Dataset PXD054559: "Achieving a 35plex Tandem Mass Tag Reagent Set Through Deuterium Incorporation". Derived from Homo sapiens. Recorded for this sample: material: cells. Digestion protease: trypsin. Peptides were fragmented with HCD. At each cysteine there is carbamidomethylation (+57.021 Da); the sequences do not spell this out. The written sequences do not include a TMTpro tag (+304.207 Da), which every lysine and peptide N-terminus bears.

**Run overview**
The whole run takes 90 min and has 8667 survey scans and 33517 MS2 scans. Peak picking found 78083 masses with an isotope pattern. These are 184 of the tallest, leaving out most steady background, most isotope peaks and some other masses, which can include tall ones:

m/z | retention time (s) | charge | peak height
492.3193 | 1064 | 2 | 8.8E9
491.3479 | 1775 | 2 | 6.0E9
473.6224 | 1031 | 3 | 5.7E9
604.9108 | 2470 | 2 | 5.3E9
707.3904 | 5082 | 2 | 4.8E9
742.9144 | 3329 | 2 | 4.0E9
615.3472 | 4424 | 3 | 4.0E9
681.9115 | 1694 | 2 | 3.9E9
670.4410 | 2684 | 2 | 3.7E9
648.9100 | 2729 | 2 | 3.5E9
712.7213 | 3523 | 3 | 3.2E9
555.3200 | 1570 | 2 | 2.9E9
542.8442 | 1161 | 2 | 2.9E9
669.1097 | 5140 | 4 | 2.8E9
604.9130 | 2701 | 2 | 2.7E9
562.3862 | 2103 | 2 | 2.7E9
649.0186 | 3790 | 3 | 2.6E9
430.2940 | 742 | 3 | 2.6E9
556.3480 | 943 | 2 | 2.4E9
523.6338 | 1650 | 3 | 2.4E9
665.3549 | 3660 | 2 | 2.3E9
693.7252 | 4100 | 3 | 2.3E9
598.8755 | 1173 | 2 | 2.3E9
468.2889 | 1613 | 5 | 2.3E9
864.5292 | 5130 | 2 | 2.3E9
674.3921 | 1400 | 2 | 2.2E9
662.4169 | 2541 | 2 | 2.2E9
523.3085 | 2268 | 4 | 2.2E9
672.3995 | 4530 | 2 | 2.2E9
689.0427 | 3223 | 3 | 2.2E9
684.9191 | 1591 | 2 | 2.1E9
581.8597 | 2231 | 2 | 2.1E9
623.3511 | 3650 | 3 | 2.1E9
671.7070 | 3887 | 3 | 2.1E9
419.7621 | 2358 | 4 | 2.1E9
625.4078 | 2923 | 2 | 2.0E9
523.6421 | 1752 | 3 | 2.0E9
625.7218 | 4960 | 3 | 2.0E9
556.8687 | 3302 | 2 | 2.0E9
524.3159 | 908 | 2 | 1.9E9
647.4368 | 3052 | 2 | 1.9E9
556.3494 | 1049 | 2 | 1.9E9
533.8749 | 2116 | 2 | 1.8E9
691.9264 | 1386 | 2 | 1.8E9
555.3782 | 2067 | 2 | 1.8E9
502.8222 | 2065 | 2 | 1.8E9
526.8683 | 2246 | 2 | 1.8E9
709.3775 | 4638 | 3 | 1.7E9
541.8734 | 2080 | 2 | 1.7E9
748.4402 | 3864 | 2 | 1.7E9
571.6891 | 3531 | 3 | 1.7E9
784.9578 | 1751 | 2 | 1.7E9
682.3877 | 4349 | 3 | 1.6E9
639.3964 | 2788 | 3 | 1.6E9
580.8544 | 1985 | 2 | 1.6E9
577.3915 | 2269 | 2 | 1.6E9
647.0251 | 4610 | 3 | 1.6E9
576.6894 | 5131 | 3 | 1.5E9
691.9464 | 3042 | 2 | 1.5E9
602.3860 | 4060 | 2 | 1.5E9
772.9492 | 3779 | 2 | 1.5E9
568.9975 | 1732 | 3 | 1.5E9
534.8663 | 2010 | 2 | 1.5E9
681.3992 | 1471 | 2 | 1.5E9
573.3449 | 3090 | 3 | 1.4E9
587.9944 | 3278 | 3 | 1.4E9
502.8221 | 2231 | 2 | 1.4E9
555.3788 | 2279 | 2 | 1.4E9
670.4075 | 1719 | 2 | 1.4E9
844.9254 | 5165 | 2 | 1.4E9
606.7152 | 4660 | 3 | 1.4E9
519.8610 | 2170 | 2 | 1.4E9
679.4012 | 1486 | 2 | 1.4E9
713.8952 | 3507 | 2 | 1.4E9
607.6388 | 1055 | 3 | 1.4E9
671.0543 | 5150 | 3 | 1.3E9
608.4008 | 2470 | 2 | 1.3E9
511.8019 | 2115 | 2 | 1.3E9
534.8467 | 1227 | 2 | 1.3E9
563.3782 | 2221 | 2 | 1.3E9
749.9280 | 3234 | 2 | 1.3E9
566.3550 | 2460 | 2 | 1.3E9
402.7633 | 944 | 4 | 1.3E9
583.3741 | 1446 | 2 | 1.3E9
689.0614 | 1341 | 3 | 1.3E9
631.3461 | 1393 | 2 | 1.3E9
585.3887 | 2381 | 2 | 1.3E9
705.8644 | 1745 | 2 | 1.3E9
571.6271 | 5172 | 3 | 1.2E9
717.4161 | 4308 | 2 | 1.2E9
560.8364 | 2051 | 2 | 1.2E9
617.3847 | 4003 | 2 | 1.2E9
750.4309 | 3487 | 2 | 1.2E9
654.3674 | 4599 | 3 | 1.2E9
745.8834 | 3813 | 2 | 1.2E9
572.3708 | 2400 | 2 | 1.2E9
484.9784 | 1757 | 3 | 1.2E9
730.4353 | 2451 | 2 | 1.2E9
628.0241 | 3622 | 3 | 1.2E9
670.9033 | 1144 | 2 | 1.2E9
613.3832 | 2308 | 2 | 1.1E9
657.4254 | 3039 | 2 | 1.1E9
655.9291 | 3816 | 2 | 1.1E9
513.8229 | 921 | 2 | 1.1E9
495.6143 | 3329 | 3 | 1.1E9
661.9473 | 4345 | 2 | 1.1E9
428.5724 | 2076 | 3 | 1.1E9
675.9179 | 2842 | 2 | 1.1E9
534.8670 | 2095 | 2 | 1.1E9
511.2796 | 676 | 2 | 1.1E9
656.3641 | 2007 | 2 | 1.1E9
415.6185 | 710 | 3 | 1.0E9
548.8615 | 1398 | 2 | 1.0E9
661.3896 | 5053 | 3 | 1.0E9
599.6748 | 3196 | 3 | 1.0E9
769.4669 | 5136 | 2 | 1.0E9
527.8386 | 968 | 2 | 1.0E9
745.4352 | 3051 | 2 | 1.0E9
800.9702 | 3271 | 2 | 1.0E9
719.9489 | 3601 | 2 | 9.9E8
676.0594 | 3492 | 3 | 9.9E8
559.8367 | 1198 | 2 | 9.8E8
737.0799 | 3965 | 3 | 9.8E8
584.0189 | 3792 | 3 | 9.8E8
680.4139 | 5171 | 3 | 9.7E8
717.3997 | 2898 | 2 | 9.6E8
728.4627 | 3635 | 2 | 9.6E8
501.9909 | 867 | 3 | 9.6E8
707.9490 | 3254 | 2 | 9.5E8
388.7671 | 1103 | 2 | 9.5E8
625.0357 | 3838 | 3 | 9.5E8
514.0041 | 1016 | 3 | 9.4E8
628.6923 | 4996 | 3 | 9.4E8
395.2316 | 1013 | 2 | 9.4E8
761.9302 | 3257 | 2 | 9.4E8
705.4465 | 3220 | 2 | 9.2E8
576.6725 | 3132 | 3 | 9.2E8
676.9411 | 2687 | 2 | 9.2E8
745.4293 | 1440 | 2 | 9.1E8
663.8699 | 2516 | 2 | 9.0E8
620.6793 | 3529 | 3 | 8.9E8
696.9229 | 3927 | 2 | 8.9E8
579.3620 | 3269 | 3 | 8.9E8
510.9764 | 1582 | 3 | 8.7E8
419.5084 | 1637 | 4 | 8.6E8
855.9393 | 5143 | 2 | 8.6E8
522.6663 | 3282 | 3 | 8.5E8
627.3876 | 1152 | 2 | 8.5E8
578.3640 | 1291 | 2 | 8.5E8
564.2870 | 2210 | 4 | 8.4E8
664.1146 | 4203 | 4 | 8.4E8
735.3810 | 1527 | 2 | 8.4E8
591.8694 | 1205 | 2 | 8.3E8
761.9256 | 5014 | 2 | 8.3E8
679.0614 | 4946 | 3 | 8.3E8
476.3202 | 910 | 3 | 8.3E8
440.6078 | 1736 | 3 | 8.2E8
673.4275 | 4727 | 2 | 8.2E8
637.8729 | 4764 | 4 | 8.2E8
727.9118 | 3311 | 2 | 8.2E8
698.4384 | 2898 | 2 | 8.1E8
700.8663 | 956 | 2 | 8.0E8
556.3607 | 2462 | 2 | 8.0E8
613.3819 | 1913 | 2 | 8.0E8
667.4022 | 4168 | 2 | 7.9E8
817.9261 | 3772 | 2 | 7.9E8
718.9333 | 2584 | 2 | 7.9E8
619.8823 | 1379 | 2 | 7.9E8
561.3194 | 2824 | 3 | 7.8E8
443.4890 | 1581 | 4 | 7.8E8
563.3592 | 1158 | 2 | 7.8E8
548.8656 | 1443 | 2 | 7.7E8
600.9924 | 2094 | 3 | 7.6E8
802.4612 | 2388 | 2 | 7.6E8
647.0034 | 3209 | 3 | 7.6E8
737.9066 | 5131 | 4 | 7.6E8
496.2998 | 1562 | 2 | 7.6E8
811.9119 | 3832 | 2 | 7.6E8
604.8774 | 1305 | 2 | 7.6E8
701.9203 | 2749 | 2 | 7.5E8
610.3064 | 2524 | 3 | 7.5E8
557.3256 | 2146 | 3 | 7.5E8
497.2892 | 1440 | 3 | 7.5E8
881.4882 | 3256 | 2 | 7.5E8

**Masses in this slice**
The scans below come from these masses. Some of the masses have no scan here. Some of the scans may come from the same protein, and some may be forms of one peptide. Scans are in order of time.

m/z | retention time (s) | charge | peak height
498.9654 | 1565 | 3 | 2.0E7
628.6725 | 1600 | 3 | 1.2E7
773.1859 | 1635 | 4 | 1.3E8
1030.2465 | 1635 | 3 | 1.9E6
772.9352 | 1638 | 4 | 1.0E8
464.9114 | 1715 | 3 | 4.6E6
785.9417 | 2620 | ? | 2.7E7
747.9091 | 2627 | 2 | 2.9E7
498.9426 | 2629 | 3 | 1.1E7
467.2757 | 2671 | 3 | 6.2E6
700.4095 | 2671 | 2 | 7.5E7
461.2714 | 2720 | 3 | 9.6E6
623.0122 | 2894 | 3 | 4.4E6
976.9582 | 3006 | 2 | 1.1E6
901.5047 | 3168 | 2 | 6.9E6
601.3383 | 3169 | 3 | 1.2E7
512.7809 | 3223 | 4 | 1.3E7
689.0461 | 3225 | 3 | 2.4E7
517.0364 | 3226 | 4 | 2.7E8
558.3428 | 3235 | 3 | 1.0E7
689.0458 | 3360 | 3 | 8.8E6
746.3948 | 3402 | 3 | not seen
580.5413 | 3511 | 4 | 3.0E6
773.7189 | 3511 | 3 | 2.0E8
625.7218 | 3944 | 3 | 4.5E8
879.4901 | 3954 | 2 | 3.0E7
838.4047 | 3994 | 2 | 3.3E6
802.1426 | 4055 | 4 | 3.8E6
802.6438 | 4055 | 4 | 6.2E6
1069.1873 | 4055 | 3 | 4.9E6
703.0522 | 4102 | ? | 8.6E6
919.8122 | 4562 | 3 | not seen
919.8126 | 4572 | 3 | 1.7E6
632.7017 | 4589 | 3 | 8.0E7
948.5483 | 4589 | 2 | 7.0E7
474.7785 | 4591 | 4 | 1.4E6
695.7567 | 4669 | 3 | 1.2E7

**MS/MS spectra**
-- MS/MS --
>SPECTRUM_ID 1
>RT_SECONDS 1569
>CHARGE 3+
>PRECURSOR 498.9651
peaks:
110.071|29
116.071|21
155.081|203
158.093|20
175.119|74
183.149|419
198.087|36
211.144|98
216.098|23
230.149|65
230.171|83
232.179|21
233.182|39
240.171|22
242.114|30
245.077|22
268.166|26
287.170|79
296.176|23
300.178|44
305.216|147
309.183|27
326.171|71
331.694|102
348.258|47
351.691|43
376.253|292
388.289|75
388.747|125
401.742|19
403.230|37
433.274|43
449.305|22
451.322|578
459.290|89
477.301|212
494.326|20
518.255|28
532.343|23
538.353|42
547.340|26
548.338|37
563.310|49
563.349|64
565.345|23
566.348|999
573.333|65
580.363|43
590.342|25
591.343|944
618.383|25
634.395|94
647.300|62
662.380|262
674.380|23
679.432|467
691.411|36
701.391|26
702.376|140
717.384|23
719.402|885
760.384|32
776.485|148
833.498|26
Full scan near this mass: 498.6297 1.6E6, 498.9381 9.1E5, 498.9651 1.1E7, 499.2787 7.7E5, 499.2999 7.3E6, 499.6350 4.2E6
Fragment matches: 451.322 y(1)+ +K, 566.348 y(2)+ +D, 679.432 y(3)+ +L, 776.485 y(4)+ +P, 388.747 y(4)++, 376.253 b(1)+ +A, 477.301 b(2)+ +T, 591.343 b(3)+ +N, 662.380 b(4)+ +A, 719.402 b(5)+ +G, 548.338 y(2)-H2O+, 459.290 b(2)-H2O+, 573.333 b(3)-H2O+, 701.391 b(5)-H2O+, 702.376 b(5)-NH3+, 348.258 a(1)+, 449.305 a(2)+, 563.349 a(3)+, 691.411 a(5)+, 155.081 internal GP, 183.149 internal PL-CO, 198.087 internal TN-H2O, 211.144 internal PL, 216.098 internal TN, 268.166 internal GPL, 326.171 internal PLD, 305.216 intact tag
ID: ATNAGPLDK
Match confidence: confident, 99%
Source protein: Mediator of RNA polymerase II transcription subunit 1 (MED1, Q15648)

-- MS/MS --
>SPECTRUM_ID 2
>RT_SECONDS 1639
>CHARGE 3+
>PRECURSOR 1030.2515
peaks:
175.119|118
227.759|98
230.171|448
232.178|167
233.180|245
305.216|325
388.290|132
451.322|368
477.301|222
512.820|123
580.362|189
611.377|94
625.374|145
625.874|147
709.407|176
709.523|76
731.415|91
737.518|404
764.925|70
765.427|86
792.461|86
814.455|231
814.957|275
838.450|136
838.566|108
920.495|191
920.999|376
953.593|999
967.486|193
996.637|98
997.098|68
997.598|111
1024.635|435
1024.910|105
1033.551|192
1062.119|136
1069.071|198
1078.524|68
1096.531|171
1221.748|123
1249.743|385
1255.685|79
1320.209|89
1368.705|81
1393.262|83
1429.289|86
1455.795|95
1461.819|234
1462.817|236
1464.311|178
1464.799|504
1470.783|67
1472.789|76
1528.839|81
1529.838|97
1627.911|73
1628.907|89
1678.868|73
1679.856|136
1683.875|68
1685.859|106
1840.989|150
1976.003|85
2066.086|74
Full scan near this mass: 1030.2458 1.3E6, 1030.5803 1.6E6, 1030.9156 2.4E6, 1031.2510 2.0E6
Fragment matches: 451.322 y(1)+ +K, 580.362 y(2)+ +E, 709.407 y(3)+ +E, 838.450 y(4)+ +E, 967.486 y(5)+ +E, 1096.531 y(6)+ +E, 1528.839 y(7)+ +K, 764.925 y(7)++, 1627.911 y(8)+ +V, 814.455 y(8)++, 920.495 y(10)++ +PD, 737.518 b(1)+ +K, 838.566 b(2)+ +T, 953.593 b(3)+ +D, 477.301 b(3)++, 1024.635 b(4)+ +A, 512.820 b(4)++, 1249.743 b(6)+ +PQ, 625.374 b(6)++, 1461.819 b(8)+ +PD, 731.415 b(8)++, 997.098 b(10)++ +VK, 1078.524 y(6)-H2O+, 709.523 a(1)+, 996.637 a(4)+, 1221.748 a(6)+, 305.216 intact tag, 625.874 b(6)++ isotope, 765.427 y(7)++ isotope, 814.957 y(8)++ isotope, 920.999 y(10)++ isotope, 997.598 b(10)++ isotope, 1462.817 b(8)+ isotope, 1529.838 y(7)+ isotope, 1628.907 y(8)+ isotope
ID: KTDAPQPDVKEEEEEK
Match confidence: fairly confident, 90%
Source protein: Calnexin (CANX, P27824)

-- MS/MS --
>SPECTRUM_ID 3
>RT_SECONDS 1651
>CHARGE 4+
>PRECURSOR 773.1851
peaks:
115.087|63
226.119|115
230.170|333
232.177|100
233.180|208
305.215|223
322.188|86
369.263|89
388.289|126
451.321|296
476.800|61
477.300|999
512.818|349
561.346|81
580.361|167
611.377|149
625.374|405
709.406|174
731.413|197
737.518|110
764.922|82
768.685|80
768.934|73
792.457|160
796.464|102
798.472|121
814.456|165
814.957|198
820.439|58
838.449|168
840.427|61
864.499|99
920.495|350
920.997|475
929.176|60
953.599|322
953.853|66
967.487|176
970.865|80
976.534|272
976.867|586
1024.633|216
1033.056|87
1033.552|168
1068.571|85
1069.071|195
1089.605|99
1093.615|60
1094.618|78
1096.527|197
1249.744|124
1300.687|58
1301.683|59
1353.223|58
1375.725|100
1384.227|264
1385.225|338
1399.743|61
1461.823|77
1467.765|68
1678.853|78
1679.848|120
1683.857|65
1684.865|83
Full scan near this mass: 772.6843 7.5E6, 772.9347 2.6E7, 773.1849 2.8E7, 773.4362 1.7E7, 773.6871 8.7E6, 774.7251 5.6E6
Fragment matches: 451.321 y(1)+ +K, 580.361 y(2)+ +E, 709.406 y(3)+ +E, 838.449 y(4)+ +E, 967.487 y(5)+ +E, 1096.527 y(6)+ +E, 764.922 y(7)++ +K, 814.456 y(8)++ +V, 920.495 y(10)++ +PD, 1033.056 y(12)++ +PQ, 1068.571 y(13)++ +A, 737.518 b(1)+ +K, 369.263 b(1)++, 953.599 b(3)+ +TD, 477.300 b(3)++, 1024.633 b(4)+ +A, 512.818 b(4)++, 561.346 b(5)++ +P, 1249.744 b(6)+ +Q, 625.374 b(6)++, 1461.823 b(8)+ +PD, 731.413 b(8)++, 820.439 y(4)-H2O+, 768.685 precursor-NH3++++, 226.119 internal PQ, 305.215 intact tag, 768.934 precursor-NH3++++ isotope, 814.957 y(8)++ isotope, 920.997 y(10)++ isotope, 1033.552 y(12)++ isotope, 1069.071 y(13)++ isotope
ID: KTDAPQPDVKEEEEEK selected as M+1
Match confidence: confident, 99%
Source protein: Calnexin (CANX, P27824)

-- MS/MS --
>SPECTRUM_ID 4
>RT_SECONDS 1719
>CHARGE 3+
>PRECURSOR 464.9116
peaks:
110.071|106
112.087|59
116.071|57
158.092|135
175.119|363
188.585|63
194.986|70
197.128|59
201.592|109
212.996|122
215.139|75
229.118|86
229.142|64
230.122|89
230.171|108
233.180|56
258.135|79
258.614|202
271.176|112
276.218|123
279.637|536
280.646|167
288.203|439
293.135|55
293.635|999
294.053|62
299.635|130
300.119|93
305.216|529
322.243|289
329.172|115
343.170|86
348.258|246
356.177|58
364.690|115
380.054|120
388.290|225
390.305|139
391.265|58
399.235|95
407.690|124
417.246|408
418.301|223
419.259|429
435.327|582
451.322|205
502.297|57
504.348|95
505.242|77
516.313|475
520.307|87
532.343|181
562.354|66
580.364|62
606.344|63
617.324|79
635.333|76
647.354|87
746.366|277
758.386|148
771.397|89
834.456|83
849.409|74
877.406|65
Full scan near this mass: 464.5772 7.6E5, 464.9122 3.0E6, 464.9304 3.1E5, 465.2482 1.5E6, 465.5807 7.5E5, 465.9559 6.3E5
Fragment matches: none
ID: unidentified

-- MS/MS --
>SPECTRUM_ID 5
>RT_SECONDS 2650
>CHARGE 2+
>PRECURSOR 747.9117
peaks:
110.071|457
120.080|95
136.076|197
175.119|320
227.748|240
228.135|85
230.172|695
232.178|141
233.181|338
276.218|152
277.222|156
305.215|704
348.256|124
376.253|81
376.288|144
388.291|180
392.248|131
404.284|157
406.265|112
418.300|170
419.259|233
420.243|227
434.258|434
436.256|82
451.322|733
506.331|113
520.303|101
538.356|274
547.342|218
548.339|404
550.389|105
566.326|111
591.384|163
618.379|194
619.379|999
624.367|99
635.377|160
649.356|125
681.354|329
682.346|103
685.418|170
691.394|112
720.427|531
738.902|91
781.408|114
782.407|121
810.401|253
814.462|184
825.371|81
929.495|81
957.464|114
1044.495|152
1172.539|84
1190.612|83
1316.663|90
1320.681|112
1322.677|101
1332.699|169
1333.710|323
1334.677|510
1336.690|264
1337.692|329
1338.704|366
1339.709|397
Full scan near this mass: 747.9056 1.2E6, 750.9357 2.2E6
Fragment matches: 451.322 y(1)+ +K, 538.356 y(2)+ +S, 685.418 y(3)+ +F, 814.462 y(4)+ +E, 929.495 y(5)+ +D, 419.259 b(1)+ +N, 566.326 b(2)+ +F, 681.354 b(3)+ +D, 810.401 b(4)+ +E, 957.464 b(5)+ +F, 1044.495 b(6)+ +S, 782.407 a(4)+, 738.902 precursor-H2O++, 120.080 F immonium, 305.215 intact tag
ID: NFDEFSK
Match confidence: confident, 99%
Source protein: Mediator of RNA polymerase II transcription subunit 1 (MED1, Q15648)

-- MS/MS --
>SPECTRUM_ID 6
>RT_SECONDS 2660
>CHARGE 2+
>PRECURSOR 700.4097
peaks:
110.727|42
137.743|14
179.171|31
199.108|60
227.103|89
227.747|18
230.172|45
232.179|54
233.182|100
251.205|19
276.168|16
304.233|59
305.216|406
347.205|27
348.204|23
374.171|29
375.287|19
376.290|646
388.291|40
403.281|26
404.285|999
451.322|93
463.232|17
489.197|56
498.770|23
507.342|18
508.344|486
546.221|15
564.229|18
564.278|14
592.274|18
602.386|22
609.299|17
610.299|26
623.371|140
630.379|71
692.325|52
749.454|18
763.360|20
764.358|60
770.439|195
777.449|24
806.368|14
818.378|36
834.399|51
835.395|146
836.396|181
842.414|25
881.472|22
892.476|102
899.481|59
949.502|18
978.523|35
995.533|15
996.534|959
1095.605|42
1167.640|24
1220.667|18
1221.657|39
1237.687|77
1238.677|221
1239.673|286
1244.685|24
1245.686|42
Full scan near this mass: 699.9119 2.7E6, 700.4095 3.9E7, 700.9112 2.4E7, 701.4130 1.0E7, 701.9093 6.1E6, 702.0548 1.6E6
Fragment matches: 451.322 y(1)+ +K, 508.344 y(2)+ +G, 623.371 y(3)+ +D, 770.439 y(4)+ +F, 899.481 y(5)+ +E, 996.534 y(6)+ +P, 498.770 y(6)++, 404.285 b(1)+ +V, 630.379 b(3)+ +PE, 777.449 b(4)+ +F, 892.476 b(5)+ +D, 949.502 b(6)+ +G, 881.472 y(5)-H2O+, 978.523 y(6)-H2O+, 376.290 a(1)+, 602.386 a(3)+, 749.454 a(4)+, 199.108 internal PE-CO, 227.103 internal PE, 374.171 internal PEF, 489.197 internal PEFD, 546.221 internal PEFDG, 305.216 intact tag
ID: VPEFDGK
Match confidence: confident, 99%
Source protein: [Pyruvate dehydrogenase [acetyl-transferring]]-phosphatase 1, mitochondrial (PDP1, Q9P0J1)

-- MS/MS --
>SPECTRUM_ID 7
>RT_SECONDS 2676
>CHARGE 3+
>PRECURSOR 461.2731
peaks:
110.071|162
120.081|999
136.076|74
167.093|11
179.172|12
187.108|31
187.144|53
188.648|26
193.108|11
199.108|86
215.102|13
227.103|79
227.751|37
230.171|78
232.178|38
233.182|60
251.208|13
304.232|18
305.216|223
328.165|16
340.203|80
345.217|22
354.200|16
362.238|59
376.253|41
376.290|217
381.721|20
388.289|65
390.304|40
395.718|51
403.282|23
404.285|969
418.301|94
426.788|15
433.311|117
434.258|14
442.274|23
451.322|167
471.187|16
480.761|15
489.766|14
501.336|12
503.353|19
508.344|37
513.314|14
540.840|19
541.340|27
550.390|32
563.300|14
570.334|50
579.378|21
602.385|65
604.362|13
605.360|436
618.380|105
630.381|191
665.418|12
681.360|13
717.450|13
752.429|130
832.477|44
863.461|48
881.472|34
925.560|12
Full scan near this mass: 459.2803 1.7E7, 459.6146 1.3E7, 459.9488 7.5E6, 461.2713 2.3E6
Compared with scan 6, this peptide measures about 18.01 Da lighter. Shared peaks include scan 6's b(1)+, b(3)+, y(1)+ and y(2)+. Moved by the same mass, divided by the ion's charge: that scan's y(3)+ to 605.360, y(4)+ to 752.429, y(5)+ to 881.472, y(6)++ to 489.766.
Fragment matches: 451.322 y(1)+ +K, 508.344 y(2)+ +G, 605.360 y(3)+ +D[Dehydrated], 752.429 y(4)+ +F, 881.472 y(5)+ +E, 489.766 y(6)++ +P, 404.285 b(1)+ +V, 501.336 b(2)+ +P, 630.381 b(3)+ +E, 433.311 y(1)-H2O+, 863.461 y(5)-H2O+, 480.761 y(6)-H2O++, 376.290 a(1)+, 602.385 a(3)+, 199.108 internal PE-CO, 227.103 internal PE, 471.187 internal PEFD[Dehydrated], 120.081 F immonium, 305.216 intact tag
ID: VPEFD[Dehydrated]GK
Match confidence: fairly confident, 90%
Source protein: [Pyruvate dehydrogenase [acetyl-transferring]]-phosphatase 1, mitochondrial (PDP1, Q9P0J1)

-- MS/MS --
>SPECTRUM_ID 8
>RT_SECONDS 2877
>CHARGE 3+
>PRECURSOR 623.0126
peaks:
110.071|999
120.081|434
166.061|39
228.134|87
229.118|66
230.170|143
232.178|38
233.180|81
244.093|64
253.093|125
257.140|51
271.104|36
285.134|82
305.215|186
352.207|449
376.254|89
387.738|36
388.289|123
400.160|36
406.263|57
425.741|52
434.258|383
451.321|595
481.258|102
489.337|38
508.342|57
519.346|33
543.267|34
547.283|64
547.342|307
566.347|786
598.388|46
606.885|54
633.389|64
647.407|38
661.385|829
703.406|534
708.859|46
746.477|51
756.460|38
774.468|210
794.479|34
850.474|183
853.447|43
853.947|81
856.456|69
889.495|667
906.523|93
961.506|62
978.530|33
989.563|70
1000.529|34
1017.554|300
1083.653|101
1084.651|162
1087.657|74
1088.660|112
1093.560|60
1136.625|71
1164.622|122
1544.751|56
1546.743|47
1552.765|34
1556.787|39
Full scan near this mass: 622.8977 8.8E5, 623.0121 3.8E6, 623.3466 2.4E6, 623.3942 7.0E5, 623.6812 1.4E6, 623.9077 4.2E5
Fragment matches: 451.321 y(1)+ +K, 566.347 y(2)+ +D, 703.406 y(3)+ +H, 352.207 y(3)++, 850.474 y(4)+ +F, 425.741 y(4)++, 978.530 y(5)+ +Q, 1093.560 y(6)+ +D, 547.283 y(6)++, 434.258 b(1)+ +E, 547.342 b(2)+ +L, 661.385 b(3)+ +N, 774.468 b(4)+ +L, 889.495 b(5)+ +D, 1017.554 b(6)+ +Q, 1164.622 b(7)+ +F, 708.859 b(9)++ +HD, 961.506 y(5)-NH3+, 481.258 y(5)-NH3++, 756.460 b(4)-H2O+, 1000.529 b(6)-NH3+, 406.263 a(1)+, 519.346 a(2)+, 633.389 a(3)+, 746.477 a(4)+, 989.563 a(6)+, 1136.625 a(7)+, 228.134 internal LN, 229.118 internal LD, 244.093 internal DQ, 253.093 internal HD, 257.140 internal FH-CO, 285.134 internal FH, 400.160 internal FHD, 110.071 H immonium, 120.081 F immonium, 305.215 intact tag
ID: ELNLDQFHDK
Match confidence: confident, 99%
Source protein: Calnexin (CANX, P27824)

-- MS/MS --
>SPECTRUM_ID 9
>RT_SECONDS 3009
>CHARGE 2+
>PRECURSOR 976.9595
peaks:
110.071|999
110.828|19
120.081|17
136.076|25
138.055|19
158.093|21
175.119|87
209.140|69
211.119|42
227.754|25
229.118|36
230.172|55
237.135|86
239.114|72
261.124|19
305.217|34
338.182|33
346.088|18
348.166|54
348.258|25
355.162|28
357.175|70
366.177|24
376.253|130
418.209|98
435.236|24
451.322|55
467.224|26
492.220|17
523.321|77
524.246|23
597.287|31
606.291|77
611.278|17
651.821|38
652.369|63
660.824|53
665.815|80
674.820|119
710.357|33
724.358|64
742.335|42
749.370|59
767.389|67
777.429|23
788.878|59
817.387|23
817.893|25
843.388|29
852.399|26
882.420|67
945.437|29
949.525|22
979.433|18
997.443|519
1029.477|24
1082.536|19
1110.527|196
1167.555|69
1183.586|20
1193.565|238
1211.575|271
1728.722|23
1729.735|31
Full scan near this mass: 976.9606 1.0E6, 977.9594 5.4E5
Fragment matches: 742.335 y(7)+, 843.388 y(8)+ +T, 376.253 b(1)+ +A, 523.321 b(2)+ +F, 652.369 b(3)+ +E, 767.389 b(4)+ +D, 882.420 b(5)+ +D, 997.443 b(6)+ +D, 1110.527 b(7)+ +I, 1211.575 b(8)+ +T, 674.820 b(9)++ +H, 724.358 b(10)++ +V, 788.878 b(11)++ +E, 817.387 b(12)++ +G, 979.433 b(6)-H2O+, 1193.565 b(8)-H2O+, 665.815 b(9)-H2O++, 348.258 a(1)+, 1082.536 a(7)+, 1183.586 a(8)+, 209.140 internal HV-CO, 211.119 internal TH-CO, 229.118 internal DI, 237.135 internal HV, 239.114 internal TH, 338.182 internal THV, 346.088 internal DDD, 348.166 internal HVE-H2O, 366.177 internal HVE, 467.224 internal DITH, 110.071 H immonium, 120.081 F immonium, 305.217 intact tag, 817.893 b(12)++ isotope
ID: AFEDDDITHVEGSVD
Match confidence: confident, 99%
Source protein: Obg-like ATPase 1 (OLA1, Q9NTK5)

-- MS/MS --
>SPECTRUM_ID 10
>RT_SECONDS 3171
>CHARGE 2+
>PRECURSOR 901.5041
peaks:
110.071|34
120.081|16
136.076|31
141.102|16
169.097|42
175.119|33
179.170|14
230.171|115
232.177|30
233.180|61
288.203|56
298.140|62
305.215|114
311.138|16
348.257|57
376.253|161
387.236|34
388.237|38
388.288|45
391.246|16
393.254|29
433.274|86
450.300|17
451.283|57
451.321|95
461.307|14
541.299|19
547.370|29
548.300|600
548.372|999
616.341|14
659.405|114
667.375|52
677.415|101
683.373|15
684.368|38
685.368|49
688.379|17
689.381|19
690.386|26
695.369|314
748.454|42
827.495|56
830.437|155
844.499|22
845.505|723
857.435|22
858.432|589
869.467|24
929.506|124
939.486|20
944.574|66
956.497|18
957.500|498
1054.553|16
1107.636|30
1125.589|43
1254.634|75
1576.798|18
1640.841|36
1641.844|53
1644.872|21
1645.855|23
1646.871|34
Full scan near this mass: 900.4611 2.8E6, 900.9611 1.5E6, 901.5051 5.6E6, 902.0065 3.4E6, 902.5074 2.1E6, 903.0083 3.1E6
Fragment matches: 451.321 y(1)+ +K, 548.372 y(2)+ +P, 677.415 y(3)+ +E, 748.454 y(4)+ +A, 845.505 y(5)+ +P, 944.574 y(6)+ +V, 1107.636 y(7)+ +Y, 685.368 y(9)++ +N[Deamidated]F, 376.253 b(1)+ +A, 433.274 b(2)+ +G, 548.300 b(3)+ +N[Deamidated], 695.369 b(4)+ +F, 858.432 b(5)+ +Y, 957.500 b(6)+ +V, 1054.553 b(7)+ +P, 1125.589 b(8)+ +A, 1254.634 b(9)+ +E, 659.405 y(3)-H2O+, 827.495 y(5)-H2O+, 939.486 b(6)-H2O+, 348.257 a(1)+, 667.375 a(4)+, 830.437 a(5)+, 929.506 a(6)+, 141.102 internal PA-CO, 169.097 internal PA, 298.140 internal PAE, 311.138 internal FY, 120.081 F immonium, 136.076 Y immonium, 305.215 intact tag
ID: AGN[Deamidated]FYVPAEPK
Match confidence: confident, 99%
Source protein: Large ribosomal subunit protein uL30 (RPL7, P18124)

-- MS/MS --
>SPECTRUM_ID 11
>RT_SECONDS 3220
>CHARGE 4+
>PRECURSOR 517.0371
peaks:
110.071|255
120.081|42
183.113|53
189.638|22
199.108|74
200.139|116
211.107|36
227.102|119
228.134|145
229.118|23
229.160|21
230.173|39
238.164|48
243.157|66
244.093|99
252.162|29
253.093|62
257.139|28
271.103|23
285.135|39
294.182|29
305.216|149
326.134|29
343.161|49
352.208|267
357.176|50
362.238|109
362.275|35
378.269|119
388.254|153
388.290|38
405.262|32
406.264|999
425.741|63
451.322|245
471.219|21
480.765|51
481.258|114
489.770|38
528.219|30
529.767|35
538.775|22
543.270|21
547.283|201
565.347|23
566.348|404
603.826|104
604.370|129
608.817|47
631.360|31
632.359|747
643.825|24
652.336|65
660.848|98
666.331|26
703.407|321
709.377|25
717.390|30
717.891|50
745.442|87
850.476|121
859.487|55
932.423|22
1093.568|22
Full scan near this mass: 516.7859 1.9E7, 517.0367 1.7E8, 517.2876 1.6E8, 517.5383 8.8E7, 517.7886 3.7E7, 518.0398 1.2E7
Against scan 8, this peptide measures about 198.10 Da heavier. Recurring here: scan 8's y(1)+, y(2)+, y(3)+, y(3)++, y(4)+, y(4)++, y(6)+ and y(6)++. Moved by the same mass: that scan's b(1)+ to 632.359 (b(3)+ here), b(2)+ to 745.442 (b(4)+ here), b(3)+ to 859.487 (b(5)+ here).
Fragment matches: 451.322 y(1)+ +K, 566.348 y(2)+ +D, 703.407 y(3)+ +H, 352.208 y(3)++, 850.476 y(4)+ +F, 425.741 y(4)++, 489.770 y(5)++ +Q, 1093.568 y(6)+ +D, 547.283 y(6)++, 603.826 y(7)++ +L, 660.848 y(8)++ +N, 717.390 y(9)++ +L, 406.264 b(1)+ +T, 632.359 b(3)+ +PE, 745.442 b(4)+ +L, 859.487 b(5)+ +N, 480.765 y(5)-H2O++, 481.258 y(5)-NH3++, 538.775 y(6)-NH3++, 652.336 y(8)-NH3++, 378.269 a(1)+, 604.370 a(3)+, 199.108 internal PE-CO, 200.139 internal LN-CO, 227.102 internal PE, 228.134 internal LN, 229.118 internal LD, 244.093 internal DQ, 253.093 internal HD, 257.139 internal FH-CO, 285.135 internal FH, 343.161 internal NLD, 357.176 internal ELN, 471.219 internal NLDQ, 528.219 internal DQFH, 110.071 H immonium, 120.081 F immonium, 305.216 intact tag, 717.891 y(9)++ isotope
ID: TPELNLDQFHDK
Match confidence: confident, 99%
Source protein: Calnexin (CANX, P27824)

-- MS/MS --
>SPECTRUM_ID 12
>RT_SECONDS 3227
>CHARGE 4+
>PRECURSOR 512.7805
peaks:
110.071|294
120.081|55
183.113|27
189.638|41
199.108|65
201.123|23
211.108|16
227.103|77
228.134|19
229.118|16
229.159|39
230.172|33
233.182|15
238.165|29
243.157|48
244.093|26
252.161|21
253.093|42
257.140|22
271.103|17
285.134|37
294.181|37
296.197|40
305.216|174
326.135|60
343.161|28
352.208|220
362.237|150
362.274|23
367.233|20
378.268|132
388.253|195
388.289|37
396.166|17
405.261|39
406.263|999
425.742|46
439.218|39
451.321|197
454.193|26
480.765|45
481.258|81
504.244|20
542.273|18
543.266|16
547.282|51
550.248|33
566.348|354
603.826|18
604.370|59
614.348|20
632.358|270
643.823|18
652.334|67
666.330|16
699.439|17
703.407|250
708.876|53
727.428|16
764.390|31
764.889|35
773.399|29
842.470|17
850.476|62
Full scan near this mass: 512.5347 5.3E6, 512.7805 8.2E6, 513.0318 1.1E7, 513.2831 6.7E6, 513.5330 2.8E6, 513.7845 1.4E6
Relative to scan 11, this peptide measures about 17.03 Da lighter. The peaks in common include that scan's y(1)+, y(2)+, y(3)+, y(3)++, y(4)+, y(4)++, y(6)++ and y(7)++. Shifted by that mass, divided by the ion's charge: that scan's y(8)++ to 652.334, y(9)++ to 708.876.
Fragment matches: 451.321 y(1)+ +K, 566.348 y(2)+ +D, 703.407 y(3)+ +H, 352.208 y(3)++, 850.476 y(4)+ +F, 425.742 y(4)++, 547.282 y(6)++ +DQ, 603.826 y(7)++ +L, 652.334 y(8)++ +N[Ammonia-loss], 708.876 y(9)++ +L, 773.399 y(10)++ +E, 406.263 b(1)+ +T, 632.358 b(3)+ +PE, 480.765 y(5)-H2O++, 481.258 y(5)-NH3++, 643.823 y(8)-NH3++, 764.390 y(10)-H2O++, 764.889 y(10)-NH3++, 614.348 b(3)-H2O+, 727.428 b(4)-H2O+, 378.268 a(1)+, 604.370 a(3)+, 183.113 internal LN[Ammonia-loss]-CO, 199.108 internal PE-CO, 201.123 internal LD-CO, 211.108 internal LN[Ammonia-loss], 227.103 internal PE, 229.118 internal LD, 244.093 internal DQ, 253.093 internal HD, 257.140 internal FH-CO, 285.134 internal FH, 326.135 internal N[Ammonia-loss]LD, 439.218 internal LN[Ammonia-loss]LD, 454.193 internal N[Ammonia-loss]LDQ, 504.244 internal LDQF, 110.071 H immonium, 120.081 F immonium, 305.216 intact tag
ID: TPELN[Ammonia-loss]LDQFHDK
Match confidence: leaning, 75%
Source protein: Calnexin (CANX, P27824), if the peptide is right

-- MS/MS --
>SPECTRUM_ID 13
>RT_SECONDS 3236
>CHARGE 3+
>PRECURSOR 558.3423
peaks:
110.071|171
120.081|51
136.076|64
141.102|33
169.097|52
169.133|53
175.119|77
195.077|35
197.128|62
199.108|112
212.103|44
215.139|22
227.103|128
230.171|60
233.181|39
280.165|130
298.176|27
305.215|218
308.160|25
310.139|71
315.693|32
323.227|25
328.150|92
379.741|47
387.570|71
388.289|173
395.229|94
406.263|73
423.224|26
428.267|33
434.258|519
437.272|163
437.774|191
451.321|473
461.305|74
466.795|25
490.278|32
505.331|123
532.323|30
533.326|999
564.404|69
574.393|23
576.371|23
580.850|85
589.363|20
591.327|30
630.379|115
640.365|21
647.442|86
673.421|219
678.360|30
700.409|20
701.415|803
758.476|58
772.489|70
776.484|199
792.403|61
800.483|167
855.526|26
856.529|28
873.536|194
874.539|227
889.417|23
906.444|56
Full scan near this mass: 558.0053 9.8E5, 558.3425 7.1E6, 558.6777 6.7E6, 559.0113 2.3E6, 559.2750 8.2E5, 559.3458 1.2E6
Fragment matches: 451.321 y(1)+ +K, 564.404 y(2)+ +L, 647.442 y(3)+ +T[Dehydrated], 776.484 y(4)+ +E, 873.536 y(5)+ +P, 437.272 y(5)++, 434.258 b(1)+ +E, 533.326 b(2)+ +V, 630.379 b(3)+ +P, 701.415 b(4)+ +A, 800.483 b(5)+ +V, 758.476 y(4)-H2O+, 379.741 y(4)-H2O++, 855.526 y(5)-H2O+, 428.267 y(5)-H2O++, 406.263 a(1)+, 505.331 a(2)+, 673.421 a(4)+, 772.489 a(5)+, 141.102 internal PA-CO, 169.097 internal PA, 169.133 internal VP-CO, 197.128 internal VP, 199.108 internal PE-CO, 227.103 internal PE, 310.139 internal PET[Dehydrated], 423.224 internal PET[Dehydrated]L, 305.215 intact tag, 856.529 y(5)-H2O+ isotope
ID: EVPAVPET[Dehydrated]LK
Match confidence: fairly confident, 85%
Source protein: Large ribosomal subunit protein uL30 (RPL7, P18124)

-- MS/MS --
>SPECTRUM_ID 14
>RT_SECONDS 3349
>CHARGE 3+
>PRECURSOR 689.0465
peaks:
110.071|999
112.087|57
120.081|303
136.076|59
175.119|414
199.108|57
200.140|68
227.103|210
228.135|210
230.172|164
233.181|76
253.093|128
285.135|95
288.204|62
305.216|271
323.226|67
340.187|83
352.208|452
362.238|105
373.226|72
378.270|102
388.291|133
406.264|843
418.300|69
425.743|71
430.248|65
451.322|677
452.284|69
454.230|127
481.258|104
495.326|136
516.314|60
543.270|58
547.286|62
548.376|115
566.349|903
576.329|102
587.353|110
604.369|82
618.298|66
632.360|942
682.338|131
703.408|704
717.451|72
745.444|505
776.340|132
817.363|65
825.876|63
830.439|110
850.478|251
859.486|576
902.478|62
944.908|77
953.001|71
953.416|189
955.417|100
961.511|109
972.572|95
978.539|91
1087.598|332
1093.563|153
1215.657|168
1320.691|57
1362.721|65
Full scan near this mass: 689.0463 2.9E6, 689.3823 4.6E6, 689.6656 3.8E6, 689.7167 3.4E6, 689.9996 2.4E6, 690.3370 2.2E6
Same neutral mass as scan 11, at another charge, but 2 min later. The peaks in common include scan 11's y(1)+, y(2)+, y(3)+, y(3)++, y(4)+, y(4)++, y(6)+ and y(6)++.
Fragment matches: 451.322 y(1)+ +K, 566.349 y(2)+ +D, 703.408 y(3)+ +H, 352.208 y(3)++, 850.478 y(4)+ +F, 425.743 y(4)++, 978.539 y(5)+ +Q, 1093.563 y(6)+ +D, 547.286 y(6)++, 1320.691 y(8)+ +NL, 830.439 y(11)++ +PEL, 406.264 b(1)+ +T, 632.360 b(3)+ +PE, 745.444 b(4)+ +L, 859.486 b(5)+ +N, 972.572 b(6)+ +L, 1087.598 b(7)+ +D, 1215.657 b(8)+ +Q, 1362.721 b(9)+ +F, 961.511 y(5)-NH3+, 481.258 y(5)-NH3++, 378.270 a(1)+, 604.369 a(3)+, 717.451 a(4)+, 199.108 internal PE-CO, 200.140 internal LN-CO, 227.103 internal PE, 228.135 internal LN, 253.093 internal HD, 285.135 internal FH, 340.187 internal PEL, 454.230 internal PELN, 110.071 H immonium, 120.081 F immonium, 305.216 intact tag
ID: TPELNLDQFHDK
Match confidence: confident, 99%
Source protein: Calnexin (CANX, P27824)

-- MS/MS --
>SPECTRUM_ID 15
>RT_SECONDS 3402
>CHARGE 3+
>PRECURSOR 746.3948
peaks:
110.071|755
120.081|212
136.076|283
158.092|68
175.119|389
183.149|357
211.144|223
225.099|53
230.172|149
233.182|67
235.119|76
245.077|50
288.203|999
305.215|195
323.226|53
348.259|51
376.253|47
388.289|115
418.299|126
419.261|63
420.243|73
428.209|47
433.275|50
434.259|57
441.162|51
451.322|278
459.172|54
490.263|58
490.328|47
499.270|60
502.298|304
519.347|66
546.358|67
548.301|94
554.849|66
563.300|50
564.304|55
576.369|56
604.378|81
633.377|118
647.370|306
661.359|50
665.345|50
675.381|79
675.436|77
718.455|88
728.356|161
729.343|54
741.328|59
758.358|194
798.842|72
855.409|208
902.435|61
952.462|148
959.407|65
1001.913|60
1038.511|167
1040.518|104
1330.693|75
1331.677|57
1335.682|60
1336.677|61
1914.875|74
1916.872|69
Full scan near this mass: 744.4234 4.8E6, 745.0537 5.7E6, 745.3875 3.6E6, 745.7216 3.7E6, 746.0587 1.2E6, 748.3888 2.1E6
Fragment matches: none
ID: no confident match

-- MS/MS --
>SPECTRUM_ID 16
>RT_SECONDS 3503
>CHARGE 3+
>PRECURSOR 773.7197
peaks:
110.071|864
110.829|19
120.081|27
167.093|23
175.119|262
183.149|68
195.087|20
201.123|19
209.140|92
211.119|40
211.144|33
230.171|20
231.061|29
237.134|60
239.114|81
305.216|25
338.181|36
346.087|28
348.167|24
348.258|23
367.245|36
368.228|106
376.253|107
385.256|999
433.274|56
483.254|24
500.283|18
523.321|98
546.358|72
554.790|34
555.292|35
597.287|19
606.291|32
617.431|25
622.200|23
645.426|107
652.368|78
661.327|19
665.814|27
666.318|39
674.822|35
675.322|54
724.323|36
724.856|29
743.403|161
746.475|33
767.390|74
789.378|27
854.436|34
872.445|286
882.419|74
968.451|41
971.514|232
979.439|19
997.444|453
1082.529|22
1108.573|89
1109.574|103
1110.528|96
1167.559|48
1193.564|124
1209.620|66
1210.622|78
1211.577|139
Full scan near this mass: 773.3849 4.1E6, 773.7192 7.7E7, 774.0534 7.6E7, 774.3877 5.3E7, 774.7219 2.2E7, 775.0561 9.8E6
Against scan 9, this peptide measures about 366.23 Da heavier. Recurring here: that scan's b(2)+, b(3)+, b(4)+, b(5)+, b(6)+, b(7)+, b(8)+ and b(9)++. Moved by the same mass: scan 9's y(7)+ to 1108.573 (y(10)+ here), y(8)+ to 1209.620 (y(11)+ here).
Fragment matches: 175.119 y(1)+ +R, 385.256 y(3)+ +PI, 500.283 y(4)+ +D, 743.403 y(7)+ +GSV, 872.445 y(8)+ +E, 971.514 y(9)+ +V, 1108.573 y(10)+ +H, 554.790 y(10)++, 1209.620 y(11)+ +T, 376.253 b(1)+ +A, 523.321 b(2)+ +F, 652.368 b(3)+ +E, 767.390 b(4)+ +D, 882.419 b(5)+ +D, 997.444 b(6)+ +D, 1110.528 b(7)+ +I, 1211.577 b(8)+ +T, 674.822 b(9)++ +H, 367.245 y(3)-H2O+, 368.228 y(3)-NH3+, 483.254 y(4)-NH3+, 854.436 y(8)-H2O+, 979.439 b(6)-H2O+, 1193.564 b(8)-H2O+, 665.814 b(9)-H2O++, 348.258 a(1)+, 1082.529 a(7)+, 183.149 internal PI-CO, 209.140 internal HV-CO, 211.119 internal TH-CO, 211.144 internal PI, 231.061 internal DD, 237.134 internal HV, 239.114 internal TH, 338.181 internal THV, 346.087 internal DDD, 110.071 H immonium, 120.081 F immonium, 305.216 intact tag, 555.292 y(10)++ isotope, 666.318 b(9)-H2O++ isotope, 675.322 b(9)++ isotope, 1109.574 y(10)+ isotope, 1210.622 y(11)+ isotope
ID: AFEDDDITHVEGSVDPIR
Match confidence: confident, 99%
Source protein: Obg-like ATPase 1 (OLA1, Q9NTK5)

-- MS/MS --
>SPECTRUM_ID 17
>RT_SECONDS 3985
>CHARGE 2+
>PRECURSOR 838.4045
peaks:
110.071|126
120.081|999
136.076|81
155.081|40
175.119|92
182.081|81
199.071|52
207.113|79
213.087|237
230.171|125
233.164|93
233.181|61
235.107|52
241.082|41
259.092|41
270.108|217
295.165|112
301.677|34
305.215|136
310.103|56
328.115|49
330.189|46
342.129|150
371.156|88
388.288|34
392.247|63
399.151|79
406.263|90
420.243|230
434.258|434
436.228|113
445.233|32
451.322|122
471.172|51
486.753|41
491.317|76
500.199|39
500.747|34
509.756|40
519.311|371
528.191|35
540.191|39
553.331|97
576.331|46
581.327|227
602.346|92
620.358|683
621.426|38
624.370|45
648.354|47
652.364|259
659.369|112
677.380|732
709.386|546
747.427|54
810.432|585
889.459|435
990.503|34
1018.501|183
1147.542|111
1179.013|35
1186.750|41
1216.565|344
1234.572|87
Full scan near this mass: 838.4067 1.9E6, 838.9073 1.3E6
Fragment matches: 182.081 y(1)+ +Y, 295.165 y(2)+ +L, 420.243 b(1)+ +D, 519.311 b(2)+ +V, 620.358 b(3)+ +T, 677.380 b(4)+ +G, 889.459 b(6)+ +PD, 1018.501 b(7)+ +E, 1147.542 b(8)+ +E, 1234.572 b(9)+ +S, 602.346 b(3)-H2O+, 659.369 b(4)-H2O+, 1216.565 b(9)-H2O+, 392.247 a(1)+, 491.317 a(2)+, 990.503 a(7)+, 155.081 internal GP, 207.113 internal SF-CO, 213.087 internal PD, 235.107 internal SF, 241.082 internal EE-H2O, 259.092 internal EE, 270.108 internal GPD, 342.129 internal PDE, 371.156 internal TGPD, 399.151 internal GPDE, 471.172 internal PDEE, 120.081 F immonium, 136.076 Y immonium, 305.215 intact tag
ID: DVTGPDEESFLY
Match confidence: confident, 99%
Source protein: Gamma-glutamylcyclotransferase (GGCT, O75223)

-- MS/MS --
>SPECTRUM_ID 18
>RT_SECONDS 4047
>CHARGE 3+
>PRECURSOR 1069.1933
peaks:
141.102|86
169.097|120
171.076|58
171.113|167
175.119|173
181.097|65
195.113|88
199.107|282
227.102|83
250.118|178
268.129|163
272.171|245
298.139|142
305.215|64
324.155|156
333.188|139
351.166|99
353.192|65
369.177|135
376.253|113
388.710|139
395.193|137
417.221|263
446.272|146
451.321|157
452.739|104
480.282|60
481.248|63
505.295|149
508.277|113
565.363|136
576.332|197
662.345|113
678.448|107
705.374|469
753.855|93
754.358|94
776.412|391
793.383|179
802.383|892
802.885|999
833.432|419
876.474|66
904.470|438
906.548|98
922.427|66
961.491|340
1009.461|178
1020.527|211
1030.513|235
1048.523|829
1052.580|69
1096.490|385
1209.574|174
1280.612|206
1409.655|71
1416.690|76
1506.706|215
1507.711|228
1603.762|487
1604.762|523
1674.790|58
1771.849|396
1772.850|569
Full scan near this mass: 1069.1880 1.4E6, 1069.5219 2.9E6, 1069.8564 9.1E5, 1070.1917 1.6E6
Fragment matches: 175.119 y(1)+ +R, 333.188 y(3)+ +SA, 446.272 y(4)+ +L, 662.345 y(6)+ +SE, 793.383 y(7)+ +M, 922.427 y(8)+ +E, 1009.461 y(9)+ +S, 1096.490 y(10)+ +S, 1209.574 y(11)+ +L, 1280.612 y(12)+ +A, 1409.655 y(13)+ +E, 1506.706 y(14)+ +P, 753.855 y(14)++, 1603.762 y(15)+ +P, 802.383 y(15)++, 1674.790 y(16)+ +A, 1771.849 y(17)+ +P, 376.253 b(1)+ +A, 505.295 b(2)+ +E, 576.332 b(3)+ +A, 705.374 b(4)+ +E, 776.412 b(5)+ +A, 833.432 b(6)+ +G, 904.470 b(7)+ +A, 961.491 b(8)+ +G, 1048.523 b(9)+ +S, 1030.513 b(9)-H2O+, 1416.690 b(13)-H2O+, 876.474 a(7)+, 1020.527 a(9)+, 141.102 internal PA-CO, 169.097 internal PA, 171.113 internal PT-CO, 181.097 internal PT-H2O, 195.113 internal PP, 199.107 internal PT, 227.102 internal PE, 298.139 internal PEA, 324.155 internal PPE, 395.193 internal APPE, 508.277 internal PPEAL, 305.215 intact tag, 754.358 y(14)++ isotope, 802.885 y(15)++ isotope, 1507.711 y(14)+ isotope, 1604.762 y(15)+ isotope, 1772.850 y(17)+ isotope
ID: AEAEAGAGSPTSTPAPPEALSSEMSELSAR
Match confidence: confident, 99%
Source protein: Calmodulin-regulated spectrin-associated protein 3 (CAMSAP3, Q9P1Y5)

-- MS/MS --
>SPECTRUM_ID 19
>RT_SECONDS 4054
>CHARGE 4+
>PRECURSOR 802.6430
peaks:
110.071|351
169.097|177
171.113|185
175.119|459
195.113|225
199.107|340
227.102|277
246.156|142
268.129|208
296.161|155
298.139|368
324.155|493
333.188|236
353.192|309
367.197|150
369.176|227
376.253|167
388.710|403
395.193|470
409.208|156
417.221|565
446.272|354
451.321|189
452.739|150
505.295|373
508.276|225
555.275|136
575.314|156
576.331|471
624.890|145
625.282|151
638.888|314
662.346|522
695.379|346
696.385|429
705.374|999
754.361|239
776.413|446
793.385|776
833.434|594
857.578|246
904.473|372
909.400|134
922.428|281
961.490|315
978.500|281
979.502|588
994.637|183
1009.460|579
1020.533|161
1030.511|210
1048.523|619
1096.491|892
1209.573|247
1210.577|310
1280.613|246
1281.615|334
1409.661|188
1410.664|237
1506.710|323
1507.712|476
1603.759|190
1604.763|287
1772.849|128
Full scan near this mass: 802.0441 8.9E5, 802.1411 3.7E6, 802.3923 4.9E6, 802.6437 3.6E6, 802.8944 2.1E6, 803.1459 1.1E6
Fragment matches: 175.119 y(1)+ +R, 246.156 y(2)+ +A, 333.188 y(3)+ +S, 446.272 y(4)+ +L, 575.314 y(5)+ +E, 662.346 y(6)+ +S, 793.385 y(7)+ +M, 922.428 y(8)+ +E, 1009.460 y(9)+ +S, 1096.491 y(10)+ +S, 1209.573 y(11)+ +L, 1280.613 y(12)+ +A, 1409.661 y(13)+ +E, 1506.710 y(14)+ +P, 1603.759 y(15)+ +P, 376.253 b(1)+ +A, 505.295 b(2)+ +E, 576.331 b(3)+ +A, 705.374 b(4)+ +E, 776.413 b(5)+ +A, 833.434 b(6)+ +G, 904.473 b(7)+ +A, 961.490 b(8)+ +G, 1048.523 b(9)+ +S, 1030.511 b(9)-H2O+, 1020.533 a(9)+, 169.097 internal PA, 171.113 internal PT-CO, 195.113 internal PP, 199.107 internal PT, 227.102 internal PE, 298.139 internal PEA, 324.155 internal PPE, 367.197 internal TPAP, 395.193 internal APPE, 508.276 internal PPEAL, 555.275 internal PTSTPA, 1210.577 y(11)+ isotope, 1281.615 y(12)+ isotope, 1410.664 y(13)+ isotope, 1507.712 y(14)+ isotope, 1604.763 y(15)+ isotope
ID: AEAEAGAGSPTSTPAPPEALSSEMSELSAR selected as M+2
Match confidence: confident, 99%
Source protein: Calmodulin-regulated spectrin-associated protein 3 (CAMSAP3, Q9P1Y5)

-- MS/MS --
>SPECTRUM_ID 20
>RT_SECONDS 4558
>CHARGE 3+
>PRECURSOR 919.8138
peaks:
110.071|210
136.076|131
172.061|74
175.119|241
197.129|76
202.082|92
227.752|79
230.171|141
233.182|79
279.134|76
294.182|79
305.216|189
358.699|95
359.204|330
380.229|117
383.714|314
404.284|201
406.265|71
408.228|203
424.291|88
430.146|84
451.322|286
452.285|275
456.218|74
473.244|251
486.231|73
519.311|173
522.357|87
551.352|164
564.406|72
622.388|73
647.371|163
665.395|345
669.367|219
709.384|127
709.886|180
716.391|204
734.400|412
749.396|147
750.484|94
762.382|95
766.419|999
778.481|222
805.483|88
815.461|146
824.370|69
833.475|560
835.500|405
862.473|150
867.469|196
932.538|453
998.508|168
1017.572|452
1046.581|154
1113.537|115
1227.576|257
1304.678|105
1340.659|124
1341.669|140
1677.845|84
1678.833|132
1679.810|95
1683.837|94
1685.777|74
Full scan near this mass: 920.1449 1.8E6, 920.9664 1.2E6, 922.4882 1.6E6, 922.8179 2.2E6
Fragment matches: 175.119 y(1)+ +R, 359.204 y(3)+ +PS, 473.244 y(4)+ +N, 669.367 y(6)+ +PV, 766.419 y(7)+ +P, 383.714 y(7)++, 867.469 y(8)+ +T, 998.508 y(9)+ +M, 1113.537 y(10)+ +D, 1227.576 y(11)+ +N, 1340.659 y(12)+ +L, 404.284 b(1)+ +V, 519.311 b(2)+ +D, 647.371 b(3)+ +Q, 734.400 b(4)+ +S, 833.475 b(5)+ +V, 932.538 b(6)+ +V, 1046.581 b(7)+ +N, 1304.678 b(10)+ +SGN, 456.218 y(4)-NH3+, 749.396 y(7)-NH3+, 716.391 b(4)-H2O+, 815.461 b(5)-H2O+, 197.129 internal PV, 202.082 internal NS, 294.182 internal PPV, 305.216 intact tag, 1341.669 y(12)+ isotope
ID: VDQSVVNSGNLLNDMTPPVNPSR
Match confidence: confident, 99%
Source protein: Calnexin (CANX, P27824)

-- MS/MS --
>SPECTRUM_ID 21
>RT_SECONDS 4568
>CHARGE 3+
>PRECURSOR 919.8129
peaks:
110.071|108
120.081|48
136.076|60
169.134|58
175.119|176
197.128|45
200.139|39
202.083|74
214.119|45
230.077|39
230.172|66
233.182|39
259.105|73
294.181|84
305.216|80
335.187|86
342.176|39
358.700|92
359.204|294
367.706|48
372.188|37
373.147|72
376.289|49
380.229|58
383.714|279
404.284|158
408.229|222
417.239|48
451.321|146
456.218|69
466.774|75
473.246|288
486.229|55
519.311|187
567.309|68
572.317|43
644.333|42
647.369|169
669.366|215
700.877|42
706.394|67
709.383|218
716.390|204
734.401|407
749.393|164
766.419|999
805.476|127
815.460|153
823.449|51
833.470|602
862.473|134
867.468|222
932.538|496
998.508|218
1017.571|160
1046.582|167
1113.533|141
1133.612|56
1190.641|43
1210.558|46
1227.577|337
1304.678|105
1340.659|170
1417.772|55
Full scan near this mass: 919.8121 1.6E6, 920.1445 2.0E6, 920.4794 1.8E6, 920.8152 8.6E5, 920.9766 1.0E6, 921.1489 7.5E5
The same precursor as scan 20 and at about the same time. Shared peaks include scan 20's y(6)+, y(7)+, y(7)++, y(8)+, y(9)+, y(10)+, y(11)+ and y(12)+.
Fragment matches: 175.119 y(1)+ +R, 359.204 y(3)+ +PS, 473.246 y(4)+ +N, 572.317 y(5)+ +V, 669.366 y(6)+ +P, 335.187 y(6)++, 766.419 y(7)+ +P, 383.714 y(7)++, 867.468 y(8)+ +T, 998.508 y(9)+ +M, 1113.533 y(10)+ +D, 1227.577 y(11)+ +N, 1340.659 y(12)+ +L, 404.284 b(1)+ +V, 519.311 b(2)+ +D, 647.369 b(3)+ +Q, 734.401 b(4)+ +S, 833.470 b(5)+ +V, 932.538 b(6)+ +V, 1046.582 b(7)+ +N, 1133.612 b(8)+ +S, 1190.641 b(9)+ +G, 1304.678 b(10)+ +N, 1417.772 b(11)+ +L, 342.176 y(3)-NH3+, 456.218 y(4)-NH3+, 749.393 y(7)-NH3+, 1210.558 y(11)-NH3+, 716.390 b(4)-H2O+, 815.460 b(5)-H2O+, 376.289 a(1)+, 805.476 a(5)+, 169.134 internal PV-CO, 197.128 internal PV, 202.083 internal NS, 214.119 internal VN, 230.077 internal ND, 259.105 internal NSG, 294.181 internal PPV, 372.188 internal SGNL, 373.147 internal NSGN, 305.216 intact tag
ID: VDQSVVNSGNLLNDMTPPVNPSR
Match confidence: confident, 99%
Source protein: Calnexin (CANX, P27824)

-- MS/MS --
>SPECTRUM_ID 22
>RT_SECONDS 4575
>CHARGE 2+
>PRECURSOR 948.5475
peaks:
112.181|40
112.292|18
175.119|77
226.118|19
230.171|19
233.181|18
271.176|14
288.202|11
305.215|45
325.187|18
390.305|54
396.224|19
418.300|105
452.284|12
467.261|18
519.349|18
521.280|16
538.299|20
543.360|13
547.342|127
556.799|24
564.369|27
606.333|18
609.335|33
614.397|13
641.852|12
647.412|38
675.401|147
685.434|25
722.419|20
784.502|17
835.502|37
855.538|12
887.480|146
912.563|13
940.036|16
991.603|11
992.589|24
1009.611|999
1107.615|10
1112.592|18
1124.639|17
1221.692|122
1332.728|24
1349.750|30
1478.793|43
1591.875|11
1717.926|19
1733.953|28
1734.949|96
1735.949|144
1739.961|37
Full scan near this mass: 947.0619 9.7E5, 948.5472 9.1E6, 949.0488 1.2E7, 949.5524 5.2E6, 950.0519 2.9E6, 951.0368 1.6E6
Fragment matches: 175.119 y(1)+ +R, 288.202 y(2)+ +L, 543.360 y(5)+ +AAI, 614.397 y(6)+ +A, 685.434 y(7)+ +A, 784.502 y(8)+ +V, 855.538 y(9)+ +A, 912.563 y(10)+ +G, 1009.611 y(11)+ +P, 1124.639 y(12)+ +D, 1221.692 y(13)+ +P, 1349.750 y(14)+ +Q, 1478.793 y(15)+ +E, 418.300 b(1)+ +L, 547.342 b(2)+ +E, 675.401 b(3)+ +Q, 887.480 b(5)+ +PD, 1112.592 b(8)+ +PGA, 271.176 y(2)-NH3+, 992.589 y(11)-NH3+, 1107.615 y(12)-NH3+, 1332.728 y(14)-NH3+, 1591.875 b(14)-NH3+, 390.305 a(1)+, 519.349 a(2)+, 940.036 precursor-NH3++, 226.118 internal QP, 325.187 internal PGAV, 396.224 internal PGAVA, 467.261 internal PGAVAA, 305.215 intact tag
ID: LEQPDPGAVAAAAILR
Match confidence: confident, 99%
Source protein: Triokinase/FMN cyclase (TKFC, Q3LXA3)

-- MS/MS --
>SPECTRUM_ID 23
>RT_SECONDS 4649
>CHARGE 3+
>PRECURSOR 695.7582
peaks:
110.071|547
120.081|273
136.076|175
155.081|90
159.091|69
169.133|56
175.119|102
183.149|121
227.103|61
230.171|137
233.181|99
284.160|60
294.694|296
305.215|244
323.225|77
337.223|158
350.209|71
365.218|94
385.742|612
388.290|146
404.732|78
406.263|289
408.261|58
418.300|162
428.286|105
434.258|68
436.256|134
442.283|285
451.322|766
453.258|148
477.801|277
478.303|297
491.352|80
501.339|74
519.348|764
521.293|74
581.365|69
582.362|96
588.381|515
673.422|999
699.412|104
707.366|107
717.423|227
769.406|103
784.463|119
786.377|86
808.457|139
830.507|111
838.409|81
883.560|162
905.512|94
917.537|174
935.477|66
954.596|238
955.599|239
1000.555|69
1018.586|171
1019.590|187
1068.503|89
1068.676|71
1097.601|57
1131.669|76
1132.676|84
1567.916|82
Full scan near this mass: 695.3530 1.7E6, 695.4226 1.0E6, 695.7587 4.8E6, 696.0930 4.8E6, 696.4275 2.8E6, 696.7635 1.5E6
Fragment matches: 451.322 y(1)+ +K, 588.381 y(2)+ +H, 294.694 y(2)++, 717.423 y(3)+ +E, 830.507 y(4)+ +L, 917.537 y(5)+ +S, 1018.586 y(6)+ +T, 1131.669 y(7)+ +L, 406.263 b(1)+ +T, 519.348 b(2)+ +L, 673.422 b(4)+ +PG, 883.560 b(6)+ +PL, 954.596 b(7)+ +A, 699.412 y(3)-H2O+, 350.209 y(3)-H2O++, 501.339 b(2)-H2O+, 491.352 a(2)+, 155.081 internal PG, 365.218 internal LPGP, 436.256 internal PGPLA, 110.071 H immonium, 305.215 intact tag, 955.599 b(7)+ isotope, 1019.590 y(6)+ isotope, 1132.676 y(7)+ isotope
ID: TLPGPLALTSLEHK
Match confidence: confident, 99%
Source protein: Calmodulin-regulated spectrin-associated protein 3 (CAMSAP3, Q9P1Y5)

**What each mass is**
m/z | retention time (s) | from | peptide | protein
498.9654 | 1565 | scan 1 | ATNAGPLDK | MED1
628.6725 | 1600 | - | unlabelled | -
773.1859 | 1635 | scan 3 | KTDAPQPDVKEEEEEK selected as M+1 | CANX
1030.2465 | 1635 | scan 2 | KTDAPQPDVKEEEEEK | CANX
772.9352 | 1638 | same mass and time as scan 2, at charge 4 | KTDAPQPDVKEEEEEK | CANX
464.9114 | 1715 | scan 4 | unlabelled | -
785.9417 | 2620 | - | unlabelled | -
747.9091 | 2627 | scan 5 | NFDEFSK | MED1
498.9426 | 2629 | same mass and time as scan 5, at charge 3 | NFDEFSK | MED1
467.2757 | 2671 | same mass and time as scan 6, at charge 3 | VPEFDGK | PDP1
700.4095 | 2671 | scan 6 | VPEFDGK | PDP1
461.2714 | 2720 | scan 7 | VPEFD[Dehydrated]GK | PDP1
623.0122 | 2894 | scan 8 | ELNLDQFHDK | CANX
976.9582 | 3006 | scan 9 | AFEDDDITHVEGSVD | OLA1
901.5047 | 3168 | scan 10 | AGN[Deamidated]FYVPAEPK | RPL7
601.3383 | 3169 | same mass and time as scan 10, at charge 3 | AGN[Deamidated]FYVPAEPK | RPL7
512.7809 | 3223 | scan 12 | TPELN[Ammonia-loss]LDQFHDK (uncertain) | CANX, if the peptide is right
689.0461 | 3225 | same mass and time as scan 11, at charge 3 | TPELNLDQFHDK | CANX
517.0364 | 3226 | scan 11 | TPELNLDQFHDK | CANX
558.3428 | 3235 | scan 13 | EVPAVPET[Dehydrated]LK | RPL7
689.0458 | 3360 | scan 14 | TPELNLDQFHDK | CANX
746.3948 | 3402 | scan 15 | unlabelled | -
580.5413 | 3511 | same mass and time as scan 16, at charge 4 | AFEDDDITHVEGSVDPIR | OLA1
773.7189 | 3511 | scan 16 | AFEDDDITHVEGSVDPIR | OLA1
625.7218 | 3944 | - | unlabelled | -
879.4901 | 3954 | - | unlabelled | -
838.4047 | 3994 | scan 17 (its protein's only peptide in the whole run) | DVTGPDEESFLY | GGCT (rests on one peptide)
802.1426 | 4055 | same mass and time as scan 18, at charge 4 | AEAEAGAGSPTSTPAPPEALSSEMSELSAR | CAMSAP3
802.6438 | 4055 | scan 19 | AEAEAGAGSPTSTPAPPEALSSEMSELSAR selected as M+2 | CAMSAP3
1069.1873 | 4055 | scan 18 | AEAEAGAGSPTSTPAPPEALSSEMSELSAR | CAMSAP3
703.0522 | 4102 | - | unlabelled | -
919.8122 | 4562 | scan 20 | VDQSVVNSGNLLNDMTPPVNPSR | CANX
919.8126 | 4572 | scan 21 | VDQSVVNSGNLLNDMTPPVNPSR | CANX
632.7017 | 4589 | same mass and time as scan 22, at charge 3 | LEQPDPGAVAAAAILR | TKFC
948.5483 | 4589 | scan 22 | LEQPDPGAVAAAAILR | TKFC
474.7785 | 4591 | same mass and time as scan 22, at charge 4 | LEQPDPGAVAAAAILR | TKFC
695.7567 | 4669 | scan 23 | TLPGPLALTSLEHK | CAMSAP3

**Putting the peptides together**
- Scans 1 and 5: 2 peptides of Mediator of RNA polymerase II transcription subunit 1 (MED1, Q15648). These scans cover residues 146-152 and 194-202 of its 1581 residues.
- Scans 2, 3, 8, 11, 14, 20 and 21: 4 peptides of Calnexin (CANX, P27824). These scans cover residues 171-182, 252-274 and 516-531 of its 592 residues. Scan 12 may belong here too.
- Scans 9 and 16: 2 peptides of Obg-like ATPase 1 (OLA1, Q9NTK5). These scans cover residues 126-143 of its 396 residues.
- Scans 10 and 13: 2 peptides of Large ribosomal subunit protein uL30 (RPL7, P18124). These scans cover residues 10-19 and 78-88 of its 248 residues.
- Scans 18, 19 and 23: 2 peptides of Calmodulin-regulated spectrin-associated protein 3 (CAMSAP3, Q9P1Y5). These scans cover residues 155-168 and 577-606 of its 1249 residues.